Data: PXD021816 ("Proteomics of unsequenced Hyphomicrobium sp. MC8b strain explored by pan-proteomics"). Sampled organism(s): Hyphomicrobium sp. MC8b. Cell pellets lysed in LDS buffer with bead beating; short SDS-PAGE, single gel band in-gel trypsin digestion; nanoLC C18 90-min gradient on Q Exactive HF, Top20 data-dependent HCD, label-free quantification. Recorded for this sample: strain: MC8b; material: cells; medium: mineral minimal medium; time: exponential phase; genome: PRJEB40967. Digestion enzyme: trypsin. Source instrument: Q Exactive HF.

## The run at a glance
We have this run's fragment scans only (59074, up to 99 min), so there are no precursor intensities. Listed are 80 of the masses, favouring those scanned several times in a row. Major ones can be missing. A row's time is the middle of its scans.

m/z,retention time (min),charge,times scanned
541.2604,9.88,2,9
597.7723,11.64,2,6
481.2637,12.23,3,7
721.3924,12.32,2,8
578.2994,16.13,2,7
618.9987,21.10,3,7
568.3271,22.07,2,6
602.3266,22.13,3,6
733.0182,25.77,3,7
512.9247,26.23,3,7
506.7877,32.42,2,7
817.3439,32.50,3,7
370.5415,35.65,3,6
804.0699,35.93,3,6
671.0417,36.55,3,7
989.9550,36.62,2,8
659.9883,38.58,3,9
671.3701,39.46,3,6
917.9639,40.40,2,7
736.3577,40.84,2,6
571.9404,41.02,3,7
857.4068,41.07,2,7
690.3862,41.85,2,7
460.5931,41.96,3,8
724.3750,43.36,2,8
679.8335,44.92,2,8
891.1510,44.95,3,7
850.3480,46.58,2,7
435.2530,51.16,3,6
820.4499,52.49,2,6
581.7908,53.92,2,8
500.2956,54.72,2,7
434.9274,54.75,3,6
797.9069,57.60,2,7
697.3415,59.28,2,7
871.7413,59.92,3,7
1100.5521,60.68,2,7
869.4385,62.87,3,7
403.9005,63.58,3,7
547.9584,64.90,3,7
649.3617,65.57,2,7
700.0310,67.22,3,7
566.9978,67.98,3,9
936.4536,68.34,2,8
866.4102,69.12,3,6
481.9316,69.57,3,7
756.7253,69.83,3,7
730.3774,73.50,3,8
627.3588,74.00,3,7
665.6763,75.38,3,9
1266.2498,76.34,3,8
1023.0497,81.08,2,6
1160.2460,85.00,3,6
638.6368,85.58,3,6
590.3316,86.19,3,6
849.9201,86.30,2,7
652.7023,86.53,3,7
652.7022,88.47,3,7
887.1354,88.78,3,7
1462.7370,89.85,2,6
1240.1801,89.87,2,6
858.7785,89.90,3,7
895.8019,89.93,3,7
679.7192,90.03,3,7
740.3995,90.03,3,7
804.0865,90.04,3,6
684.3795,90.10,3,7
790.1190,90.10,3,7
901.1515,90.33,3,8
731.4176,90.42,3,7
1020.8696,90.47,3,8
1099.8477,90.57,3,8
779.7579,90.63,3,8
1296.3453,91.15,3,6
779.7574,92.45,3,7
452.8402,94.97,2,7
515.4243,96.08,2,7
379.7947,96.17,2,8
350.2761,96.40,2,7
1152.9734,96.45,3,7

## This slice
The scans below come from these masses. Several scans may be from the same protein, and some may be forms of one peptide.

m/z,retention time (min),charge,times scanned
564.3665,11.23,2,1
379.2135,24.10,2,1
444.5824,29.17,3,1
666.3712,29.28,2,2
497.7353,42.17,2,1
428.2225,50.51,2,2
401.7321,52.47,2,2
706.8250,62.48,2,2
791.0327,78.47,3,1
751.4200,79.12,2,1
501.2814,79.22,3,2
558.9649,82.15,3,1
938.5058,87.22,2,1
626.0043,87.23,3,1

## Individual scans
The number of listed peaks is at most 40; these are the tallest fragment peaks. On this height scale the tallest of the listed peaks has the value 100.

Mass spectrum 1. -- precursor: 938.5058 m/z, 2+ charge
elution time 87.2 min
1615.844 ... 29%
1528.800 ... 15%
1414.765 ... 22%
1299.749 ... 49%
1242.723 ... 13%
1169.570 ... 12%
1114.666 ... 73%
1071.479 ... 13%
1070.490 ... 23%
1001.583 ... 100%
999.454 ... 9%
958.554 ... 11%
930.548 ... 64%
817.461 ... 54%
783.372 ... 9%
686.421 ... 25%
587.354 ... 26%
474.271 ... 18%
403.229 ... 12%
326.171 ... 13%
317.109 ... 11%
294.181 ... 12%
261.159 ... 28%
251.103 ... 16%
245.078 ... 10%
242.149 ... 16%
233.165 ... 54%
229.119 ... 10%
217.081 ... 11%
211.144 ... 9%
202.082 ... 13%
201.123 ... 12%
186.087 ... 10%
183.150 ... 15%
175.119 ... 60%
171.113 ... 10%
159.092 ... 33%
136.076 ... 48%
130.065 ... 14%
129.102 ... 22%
Peak identities: y1 = 175.119; y3 = 403.229; y4 = 474.271; y5 = 587.354; y6 = 686.421; y7 = 817.461; y8 = 930.548; y9 = 1001.583; y10 = 1114.666; y11 = 1242.723; y12 = 1299.749; y13 = 1414.765; y14 = 1528.800; y15 = 1615.844; b2 = 261.159; a2 = 233.165; internal GQ = 186.087; internal LS = 201.123; internal SN = 202.082; internal LD = 229.119; internal QL = 242.149; internal SND = 317.109
Rank 1: FLSNDGQLALMVLALDR - 99%

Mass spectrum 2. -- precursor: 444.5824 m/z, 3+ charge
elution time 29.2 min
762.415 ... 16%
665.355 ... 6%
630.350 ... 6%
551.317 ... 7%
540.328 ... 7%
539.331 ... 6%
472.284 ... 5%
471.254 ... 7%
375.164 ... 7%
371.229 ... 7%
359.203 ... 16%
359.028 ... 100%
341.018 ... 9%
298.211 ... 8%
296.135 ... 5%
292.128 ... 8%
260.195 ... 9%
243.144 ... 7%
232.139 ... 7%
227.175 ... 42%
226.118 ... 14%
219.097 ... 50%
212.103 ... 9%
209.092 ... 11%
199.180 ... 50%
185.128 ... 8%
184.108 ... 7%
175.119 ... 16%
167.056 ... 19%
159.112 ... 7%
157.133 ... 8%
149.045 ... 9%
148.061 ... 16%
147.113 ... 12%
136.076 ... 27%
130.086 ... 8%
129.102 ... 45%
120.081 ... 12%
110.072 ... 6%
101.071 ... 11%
Peak identities: y1 = 147.113; y2 = 260.195; y4 = 551.317; y5 = 665.355; y6 = 762.415; y1-H2O = 129.102; y1-NH3 = 130.086; y3-NH3 = 371.229; immonium Q = 101.071; immonium Y = 136.076
Rank 1: VNKLDPNYQLK - 90%

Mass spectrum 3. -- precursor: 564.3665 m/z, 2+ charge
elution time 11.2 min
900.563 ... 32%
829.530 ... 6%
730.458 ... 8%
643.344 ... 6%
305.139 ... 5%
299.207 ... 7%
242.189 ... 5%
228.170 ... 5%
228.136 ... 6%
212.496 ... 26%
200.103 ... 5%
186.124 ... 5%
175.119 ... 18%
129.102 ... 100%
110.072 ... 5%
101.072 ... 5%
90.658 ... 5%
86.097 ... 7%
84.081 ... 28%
Peak identities: y1 = 175.119; y8 = 829.530; y9 = 900.563; b2 = 228.170; b3 = 299.207; immonium K-NH3 = 84.081; immonium L/I = 86.097
Rank 1: KVAAAASKILR - 85%; VKAVNTIVRK - 10%

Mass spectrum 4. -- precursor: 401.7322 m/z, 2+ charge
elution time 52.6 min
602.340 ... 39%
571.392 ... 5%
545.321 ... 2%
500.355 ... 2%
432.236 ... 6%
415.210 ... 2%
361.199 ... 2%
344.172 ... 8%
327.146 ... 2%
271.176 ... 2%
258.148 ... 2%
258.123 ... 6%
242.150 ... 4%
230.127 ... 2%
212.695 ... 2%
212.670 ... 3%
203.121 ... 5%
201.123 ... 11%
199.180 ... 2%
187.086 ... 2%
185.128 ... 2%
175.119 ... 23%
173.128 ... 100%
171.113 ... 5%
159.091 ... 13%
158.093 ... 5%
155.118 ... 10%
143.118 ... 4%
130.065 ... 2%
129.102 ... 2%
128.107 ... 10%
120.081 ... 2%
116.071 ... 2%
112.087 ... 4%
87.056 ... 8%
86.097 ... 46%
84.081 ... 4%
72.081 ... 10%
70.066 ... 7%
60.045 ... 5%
Peak identities: y1 = 175.119; y2 = 361.199; y3 = 432.236; y4 = 545.321; y5 = 602.340; b2 = 201.123; b3 = 258.148; y1-NH3 = 158.093; y2-NH3 = 344.172; y3-NH3 = 415.210; a1 = 60.045; a2 = 173.128; internal IG-CO = 143.118; internal IG = 171.113; internal LA = 185.128; internal AW-CO = 230.127; internal GLA = 242.150; internal AW = 258.123; immonium L/I = 86.097; immonium R-NH3 = 112.087; immonium W = 159.091
Rank 1: SIGLAWR - 98%

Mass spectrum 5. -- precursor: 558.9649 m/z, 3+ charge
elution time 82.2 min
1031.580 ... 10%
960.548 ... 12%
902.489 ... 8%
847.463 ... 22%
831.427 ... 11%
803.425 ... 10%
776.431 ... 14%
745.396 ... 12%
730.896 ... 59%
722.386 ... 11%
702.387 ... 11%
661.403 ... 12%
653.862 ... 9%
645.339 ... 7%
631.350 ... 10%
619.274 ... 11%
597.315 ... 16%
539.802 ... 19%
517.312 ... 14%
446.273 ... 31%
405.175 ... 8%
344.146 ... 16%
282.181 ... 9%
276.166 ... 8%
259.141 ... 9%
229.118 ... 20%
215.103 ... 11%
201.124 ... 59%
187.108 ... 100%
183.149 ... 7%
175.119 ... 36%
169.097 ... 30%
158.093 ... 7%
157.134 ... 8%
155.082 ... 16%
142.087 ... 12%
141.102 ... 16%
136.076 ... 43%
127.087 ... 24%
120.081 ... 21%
Peak identities: none made
Rank 1: unknown

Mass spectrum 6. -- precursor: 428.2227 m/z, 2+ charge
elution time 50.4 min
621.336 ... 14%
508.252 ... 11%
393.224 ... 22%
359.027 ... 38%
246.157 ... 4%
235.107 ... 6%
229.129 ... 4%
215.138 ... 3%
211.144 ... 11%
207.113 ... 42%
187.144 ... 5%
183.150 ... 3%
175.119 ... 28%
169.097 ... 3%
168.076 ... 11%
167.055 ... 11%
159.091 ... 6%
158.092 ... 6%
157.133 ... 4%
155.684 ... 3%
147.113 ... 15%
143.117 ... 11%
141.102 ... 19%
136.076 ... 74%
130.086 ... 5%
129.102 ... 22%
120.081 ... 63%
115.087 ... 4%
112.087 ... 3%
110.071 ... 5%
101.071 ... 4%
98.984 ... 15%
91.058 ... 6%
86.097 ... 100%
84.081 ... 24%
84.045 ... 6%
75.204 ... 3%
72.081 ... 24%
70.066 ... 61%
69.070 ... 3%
Peak identities: y1 = 175.119; y2 = 246.157; y3 = 393.224; y4 = 508.252; y5 = 621.336; b2 = 235.107; y1-NH3 = 158.092; y2-NH3 = 229.129; a2 = 207.113; immonium L/I = 86.097; immonium R-NH3 = 112.087; immonium F = 120.081; immonium Y = 136.076
Rank 1: AYLDFAR - 99%

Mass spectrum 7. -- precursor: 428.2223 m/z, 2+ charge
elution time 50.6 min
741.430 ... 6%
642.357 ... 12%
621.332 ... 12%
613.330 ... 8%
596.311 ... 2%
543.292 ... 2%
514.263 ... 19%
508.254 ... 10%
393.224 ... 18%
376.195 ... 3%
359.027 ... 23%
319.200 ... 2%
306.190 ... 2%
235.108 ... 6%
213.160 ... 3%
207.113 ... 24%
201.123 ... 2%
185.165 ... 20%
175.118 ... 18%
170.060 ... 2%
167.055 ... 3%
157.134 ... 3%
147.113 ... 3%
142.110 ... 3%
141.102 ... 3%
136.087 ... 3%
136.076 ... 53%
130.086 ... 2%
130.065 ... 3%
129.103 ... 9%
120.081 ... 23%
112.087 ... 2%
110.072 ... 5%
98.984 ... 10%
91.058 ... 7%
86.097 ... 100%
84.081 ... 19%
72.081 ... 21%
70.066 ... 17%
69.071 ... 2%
Same precursor as scan 6 and at about the same time. Recurring here: scan 6's b2, y1, y3, y4 and y5.
Peak identities: y1 = 175.118; y3 = 393.224; y4 = 508.254; y5 = 621.332; b2 = 235.108; y3-NH3 = 376.195; a2 = 207.113; immonium L/I = 86.097; immonium R-NH3 = 112.087; immonium F = 120.081; immonium Y = 136.076
Rank 1: AYLDFAR - 90%

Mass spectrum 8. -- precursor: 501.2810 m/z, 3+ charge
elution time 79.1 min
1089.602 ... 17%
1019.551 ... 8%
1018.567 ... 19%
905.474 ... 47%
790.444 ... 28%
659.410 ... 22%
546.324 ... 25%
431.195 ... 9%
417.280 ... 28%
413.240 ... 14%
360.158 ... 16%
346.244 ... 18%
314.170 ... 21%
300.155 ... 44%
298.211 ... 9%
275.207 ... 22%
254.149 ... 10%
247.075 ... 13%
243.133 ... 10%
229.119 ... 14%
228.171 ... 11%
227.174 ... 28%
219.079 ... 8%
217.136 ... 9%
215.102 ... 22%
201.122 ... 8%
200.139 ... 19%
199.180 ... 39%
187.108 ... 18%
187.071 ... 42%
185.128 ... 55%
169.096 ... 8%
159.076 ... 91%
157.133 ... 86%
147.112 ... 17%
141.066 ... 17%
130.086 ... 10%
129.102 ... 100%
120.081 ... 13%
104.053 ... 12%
Peak identities: y1 = 147.112; y2 = 275.207; y3 = 346.244; y4 = 417.280; y5 = 546.324; y6 = 659.410; y7 = 790.444; y8 = 905.474; y9 = 1018.567; y10 = 1089.602; b2 = 187.071; b3 = 300.155; b4 = 413.240; y1-H2O = 129.102; y1-NH3 = 130.086; a2 = 159.076; internal AI-CO = 157.133; internal AI = 185.128; internal IL-CO = 199.180; internal AK = 200.139; internal LD-CO = 201.122; internal DM-CO = 219.079; internal IL = 227.174; internal LD = 229.119; internal IE = 243.133; internal DM = 247.075; internal AIL = 298.211; internal IEA = 314.170; internal LDM = 360.158; internal ALDM = 431.195; immonium M = 104.053
Rank 1: DAILALDMIEAAKK - 99%

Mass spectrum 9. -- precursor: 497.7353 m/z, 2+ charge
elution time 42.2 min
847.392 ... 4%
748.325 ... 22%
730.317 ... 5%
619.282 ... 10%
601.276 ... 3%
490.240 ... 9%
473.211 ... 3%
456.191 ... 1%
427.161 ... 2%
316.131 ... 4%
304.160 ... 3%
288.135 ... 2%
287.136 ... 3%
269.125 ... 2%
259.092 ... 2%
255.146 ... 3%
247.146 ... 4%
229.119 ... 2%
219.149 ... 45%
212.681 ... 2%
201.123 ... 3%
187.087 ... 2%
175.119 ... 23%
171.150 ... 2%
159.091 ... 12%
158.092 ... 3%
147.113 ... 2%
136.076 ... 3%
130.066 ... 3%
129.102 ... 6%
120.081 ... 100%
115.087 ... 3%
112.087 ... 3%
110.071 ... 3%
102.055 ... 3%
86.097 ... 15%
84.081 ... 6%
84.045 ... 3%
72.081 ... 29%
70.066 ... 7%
Peak identities: y1 = 175.119; y2 = 304.160; y3 = 490.240; y4 = 619.282; y5 = 748.325; y6 = 847.392; b2 = 247.146; y1-NH3 = 158.092; y2-NH3 = 287.136; y3-NH3 = 473.211; y4-H2O = 601.276; y5-H2O = 730.317; a2 = 219.149; internal VE-CO = 201.123; internal VE = 229.119; internal EE = 259.092; internal EW-CO = 288.135; internal EW = 316.131; immonium V = 72.081; immonium E-H2O = 84.045; immonium E = 102.055; immonium R-NH3 = 112.087; immonium F = 120.081; immonium W = 159.091
Rank 1: FVEEWER - 99%

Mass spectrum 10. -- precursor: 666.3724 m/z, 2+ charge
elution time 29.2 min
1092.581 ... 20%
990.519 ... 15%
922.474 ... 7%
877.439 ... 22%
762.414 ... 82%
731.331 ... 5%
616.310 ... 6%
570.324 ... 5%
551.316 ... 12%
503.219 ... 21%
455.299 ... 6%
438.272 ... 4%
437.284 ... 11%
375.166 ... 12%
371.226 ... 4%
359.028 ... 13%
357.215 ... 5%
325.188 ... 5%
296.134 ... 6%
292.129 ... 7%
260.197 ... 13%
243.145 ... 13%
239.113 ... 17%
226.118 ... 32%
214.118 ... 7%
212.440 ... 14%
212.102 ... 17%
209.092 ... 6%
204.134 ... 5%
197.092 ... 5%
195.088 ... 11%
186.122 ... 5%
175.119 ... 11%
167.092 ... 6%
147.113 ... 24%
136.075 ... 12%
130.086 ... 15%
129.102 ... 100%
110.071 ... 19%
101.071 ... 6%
The same neutral mass as scan 2, at another charge and at about the same time. Shared peaks include that scan's y1, y2, y4 and y6.
Peak identities: y1 = 147.113; y2 = 260.197; y4 = 551.316; y6 = 762.414; y7 = 877.439; y8 = 990.519; b2 = 214.118; b4 = 455.299; b5 = 570.324; y1-H2O = 129.102; y1-NH3 = 130.086; y3-NH3 = 371.226; b2-NH3 = 197.092; b3-NH3 = 325.188; b4-H2O = 437.284; b4-NH3 = 438.272; a2 = 186.122; internal PN = 212.102; internal NK = 243.145; internal YQ = 292.129; internal KLD = 357.215; internal PNY = 375.166; internal PNYQL = 616.310; immonium Q = 101.071; immonium Y = 136.075
Rank 1: VNKLDPNYQLK - 99%

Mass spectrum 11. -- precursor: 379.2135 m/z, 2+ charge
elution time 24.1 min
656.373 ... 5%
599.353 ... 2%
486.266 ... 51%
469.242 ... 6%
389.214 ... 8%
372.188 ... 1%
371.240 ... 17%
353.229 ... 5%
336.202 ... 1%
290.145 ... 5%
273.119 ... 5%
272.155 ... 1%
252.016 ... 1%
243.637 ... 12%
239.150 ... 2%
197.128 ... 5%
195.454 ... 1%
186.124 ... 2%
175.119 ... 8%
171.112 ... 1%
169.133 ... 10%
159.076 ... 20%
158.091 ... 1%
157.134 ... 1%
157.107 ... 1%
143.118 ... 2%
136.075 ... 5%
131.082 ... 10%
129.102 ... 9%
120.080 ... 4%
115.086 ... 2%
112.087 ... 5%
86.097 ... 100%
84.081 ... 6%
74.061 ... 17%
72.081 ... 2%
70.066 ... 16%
Peak identities: y2 = 290.145; y3 = 389.214; y4 = 486.266; y4^2 = 243.637; y5 = 599.353; y6 = 656.373; b2 = 159.076; y2-NH3 = 273.119; y3-NH3 = 372.188; y4-NH3 = 469.242; a1 = 74.061; a2 = 131.082; internal GL-CO = 143.118; internal PV-CO = 169.133; internal GL = 171.112; internal PV = 197.128; internal PVR = 353.229; immonium P = 70.066; immonium V = 72.081; immonium L/I = 86.097; immonium R-NH3 = 112.087
Rank 1: TGLPVRD - 99%

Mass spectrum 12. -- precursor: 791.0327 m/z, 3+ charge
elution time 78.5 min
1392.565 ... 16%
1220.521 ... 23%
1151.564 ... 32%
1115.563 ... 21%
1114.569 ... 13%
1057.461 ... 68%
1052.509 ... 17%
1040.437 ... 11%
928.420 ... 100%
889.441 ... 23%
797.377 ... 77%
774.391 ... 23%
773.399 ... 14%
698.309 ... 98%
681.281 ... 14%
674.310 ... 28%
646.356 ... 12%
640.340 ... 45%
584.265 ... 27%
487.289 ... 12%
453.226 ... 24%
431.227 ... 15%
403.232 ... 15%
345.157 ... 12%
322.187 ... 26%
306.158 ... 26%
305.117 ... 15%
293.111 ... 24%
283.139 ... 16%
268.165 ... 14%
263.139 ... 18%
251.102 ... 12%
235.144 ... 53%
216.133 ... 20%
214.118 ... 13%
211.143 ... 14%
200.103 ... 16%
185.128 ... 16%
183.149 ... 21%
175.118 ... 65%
Peak identities: y1 = 175.118; y2 = 322.187; y3 = 453.226; y4 = 584.265; y5 = 698.309; y6 = 797.377; y7 = 928.420; y8 = 1057.461; y9 = 1220.521; y11 = 1392.565; b2 = 263.139; b11 = 1151.564; y5-NH3 = 681.281; y8-NH3 = 1040.437; a2 = 235.144; internal PL-CO = 183.149; internal PL = 211.143; internal VN = 214.118; internal SK = 216.133; internal YS = 251.102; internal PLG = 268.165; internal YE = 293.111; internal MVN = 345.157; internal PLGY = 431.227
Rank 1: VYSKPLGYAGDYEMVNMMFR - 99%

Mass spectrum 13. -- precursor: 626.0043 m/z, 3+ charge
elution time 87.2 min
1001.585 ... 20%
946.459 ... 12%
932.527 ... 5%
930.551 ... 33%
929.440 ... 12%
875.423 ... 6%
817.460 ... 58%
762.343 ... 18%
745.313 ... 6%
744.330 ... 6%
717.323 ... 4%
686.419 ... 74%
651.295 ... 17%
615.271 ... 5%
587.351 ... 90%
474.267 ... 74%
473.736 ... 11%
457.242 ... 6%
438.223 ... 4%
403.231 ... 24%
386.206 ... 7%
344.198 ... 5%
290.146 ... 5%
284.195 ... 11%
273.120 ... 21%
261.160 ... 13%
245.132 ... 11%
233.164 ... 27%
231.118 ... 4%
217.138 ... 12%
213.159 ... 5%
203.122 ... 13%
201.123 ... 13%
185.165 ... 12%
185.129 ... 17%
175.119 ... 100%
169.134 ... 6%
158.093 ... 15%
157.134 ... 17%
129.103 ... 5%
Same neutral mass as scan 1, at another charge and at about the same time. The peaks in common include that scan's y1, y3, y4, y5, y6, y7, y8 and y9.
Peak identities: y1 = 175.119; y2 = 290.146; y3 = 403.231; y4 = 474.267; y5 = 587.351; y6 = 686.419; y7 = 817.460; y8 = 930.551; y9 = 1001.585; b2 = 261.160; b7 = 762.343; b8 = 875.423; b9 = 946.459; y1-NH3 = 158.093; y2-NH3 = 273.120; y3-NH3 = 386.206; y4-NH3 = 457.242; b7-H2O = 744.330; b7-NH3 = 745.313; b9-NH3 = 929.440; a2 = 233.164; internal LA-CO = 157.134; internal LA = 185.129; internal VL-CO = 185.165; internal LS = 201.123; internal MV-CO = 203.122; internal VL = 213.159; internal LM-CO = 217.138; internal MV = 231.118; internal LM = 245.132; internal VLA = 284.195; internal LMV = 344.198
Rank 1: FLSNDGQLALMVLALDR - 99%

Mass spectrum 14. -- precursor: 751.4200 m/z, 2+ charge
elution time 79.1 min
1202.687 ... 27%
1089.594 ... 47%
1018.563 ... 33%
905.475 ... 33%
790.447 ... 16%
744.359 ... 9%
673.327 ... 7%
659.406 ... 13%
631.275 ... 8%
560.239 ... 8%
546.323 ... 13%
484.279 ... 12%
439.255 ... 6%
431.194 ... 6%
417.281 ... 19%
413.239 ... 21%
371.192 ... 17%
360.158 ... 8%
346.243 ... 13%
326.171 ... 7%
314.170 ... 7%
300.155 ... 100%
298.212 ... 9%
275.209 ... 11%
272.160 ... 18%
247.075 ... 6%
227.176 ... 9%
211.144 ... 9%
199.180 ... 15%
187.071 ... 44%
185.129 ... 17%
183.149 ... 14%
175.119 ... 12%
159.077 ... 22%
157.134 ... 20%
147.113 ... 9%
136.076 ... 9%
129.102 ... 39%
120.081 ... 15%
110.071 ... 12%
Same neutral mass as scan 8, at another charge and at about the same time. Recurring here: that scan's y3, y4, y5, y6, y7, y8, y9 and y10.
Peak identities: y1 = 147.113; y2 = 275.209; y3 = 346.243; y4 = 417.281; y5 = 546.323; y6 = 659.406; y7 = 790.447; y8 = 905.475; y9 = 1018.563; y10 = 1089.594; y11 = 1202.687; b2 = 187.071; b3 = 300.155; b4 = 413.239; b5 = 484.279; y1-H2O = 129.102; a2 = 159.077; a3 = 272.160; internal AI-CO = 157.134; internal AI = 185.129; internal IL-CO = 199.180; internal IL = 227.176; internal DM = 247.075; internal AIL = 298.212; internal IEA = 314.170; internal LDM = 360.158; internal ALDM = 431.194
Rank 1: DAILALDMIEAAKK - 99%

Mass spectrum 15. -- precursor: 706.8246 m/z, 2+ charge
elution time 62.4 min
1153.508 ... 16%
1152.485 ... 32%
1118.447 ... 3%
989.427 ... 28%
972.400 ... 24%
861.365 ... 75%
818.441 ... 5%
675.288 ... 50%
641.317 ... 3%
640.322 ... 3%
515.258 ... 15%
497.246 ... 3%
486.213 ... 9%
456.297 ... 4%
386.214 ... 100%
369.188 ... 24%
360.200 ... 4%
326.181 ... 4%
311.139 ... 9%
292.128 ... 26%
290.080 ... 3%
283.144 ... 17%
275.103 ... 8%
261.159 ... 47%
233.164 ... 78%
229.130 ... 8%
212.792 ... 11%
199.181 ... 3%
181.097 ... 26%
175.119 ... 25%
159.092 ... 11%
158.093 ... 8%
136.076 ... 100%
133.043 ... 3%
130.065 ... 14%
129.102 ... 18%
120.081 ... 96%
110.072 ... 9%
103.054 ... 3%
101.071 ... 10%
Peak identities: y1 = 175.119; y4 = 386.214; y5 = 515.258; y6 = 675.288; y7 = 861.365; y8 = 989.427; y9 = 1152.485; b2 = 261.159; y1-NH3 = 158.093; y4-NH3 = 369.188; y5-H2O = 497.246; y8-NH3 = 972.400; y8-H2O^2 = 486.213; a2 = 233.164; internal FY-CO = 283.144; internal C(+57.02)E = 290.080; internal YQ = 292.128; internal FY = 311.139; immonium Q = 101.071; immonium F = 120.081; immonium C(cam) = 133.043; immonium Y = 136.076; immonium W = 159.092
Rank 1: LFYQWC(+57.02)EPGGR - 99%

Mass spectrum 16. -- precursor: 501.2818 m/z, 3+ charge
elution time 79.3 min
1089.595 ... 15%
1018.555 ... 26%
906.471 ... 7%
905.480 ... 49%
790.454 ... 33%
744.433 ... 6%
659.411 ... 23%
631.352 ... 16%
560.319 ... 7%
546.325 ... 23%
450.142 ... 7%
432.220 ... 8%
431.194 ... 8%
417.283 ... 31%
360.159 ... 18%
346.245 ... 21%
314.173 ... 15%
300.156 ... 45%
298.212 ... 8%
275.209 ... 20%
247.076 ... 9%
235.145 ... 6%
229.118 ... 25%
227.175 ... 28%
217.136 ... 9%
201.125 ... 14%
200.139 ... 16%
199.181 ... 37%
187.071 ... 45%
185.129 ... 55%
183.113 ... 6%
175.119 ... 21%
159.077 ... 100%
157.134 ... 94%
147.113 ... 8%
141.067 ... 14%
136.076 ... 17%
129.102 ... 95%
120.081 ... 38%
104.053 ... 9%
The same neutral mass as scan 14, at another charge and at about the same time. The peaks in common include scan 14's y3, y4, y5, y6, y7, y8, y9 and y10.
Peak identities: y1 = 147.113; y2 = 275.209; y3 = 346.245; y4 = 417.283; y5 = 546.325; y6 = 659.411; y7 = 790.454; y8 = 905.480; y9 = 1018.555; y10 = 1089.595; b2 = 187.071; b3 = 300.156; y1-H2O = 129.102; a2 = 159.077; internal AI-CO = 157.134; internal AI = 185.129; internal IL-CO = 199.181; internal AK = 200.139; internal LD-CO = 201.125; internal IL = 227.175; internal LD = 229.118; internal DM = 247.076; internal AIL = 298.212; internal IEA = 314.173; internal LDM = 360.159; internal ALDM = 431.194; immonium M = 104.053
Rank 1: DAILALDMIEAAKK - 99%

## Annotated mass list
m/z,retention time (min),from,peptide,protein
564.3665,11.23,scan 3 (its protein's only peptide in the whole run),KVAAAASKILR,Uncharacterized protein (N0B6R2) (rests on one peptide)
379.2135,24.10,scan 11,TGLPVRD,-
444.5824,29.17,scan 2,VNKLDPNYQLK,SAM-dependent methyltransferase (N0BBV0)
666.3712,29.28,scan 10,VNKLDPNYQLK,SAM-dependent methyltransferase (N0BBV0)
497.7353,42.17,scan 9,FVEEWER,SAM-dependent methyltransferase (N0BBV0)
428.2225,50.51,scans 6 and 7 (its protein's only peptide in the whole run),AYLDFAR,"DNA-binding transcriptional regulator, AcrR family (A0A1I7MTZ3) (rests on one peptide)"
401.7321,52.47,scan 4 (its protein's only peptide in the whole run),SIGLAWR,"LysR family transcriptional regulator, hydrogen peroxide-inducible genes activator (A0A1I7MWT0) (rests on one peptide)"
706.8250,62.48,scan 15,LFYQWC(+57.02)EPGGR,SAM-dependent methyltransferase (N0BBV0)
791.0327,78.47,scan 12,VYSKPLGYAGDYEMVNMMFR,SAM-dependent methyltransferase (N0BBV0)
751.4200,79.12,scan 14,DAILALDMIEAAKK,-
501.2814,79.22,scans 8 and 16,DAILALDMIEAAKK,-
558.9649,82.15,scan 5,no label,-
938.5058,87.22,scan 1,FLSNDGQLALMVLALDR,-
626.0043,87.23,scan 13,FLSNDGQLALMVLALDR,-

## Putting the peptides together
- Scans 2, 9, 10, 12 and 15: 4 peptides of SAM-dependent methyltransferase (HYPDE_31533, N0BBV0, Hyphomicrobium denitrificans). These scans cover residues 109-126, 218-237 and 393-403 of its 465 residues.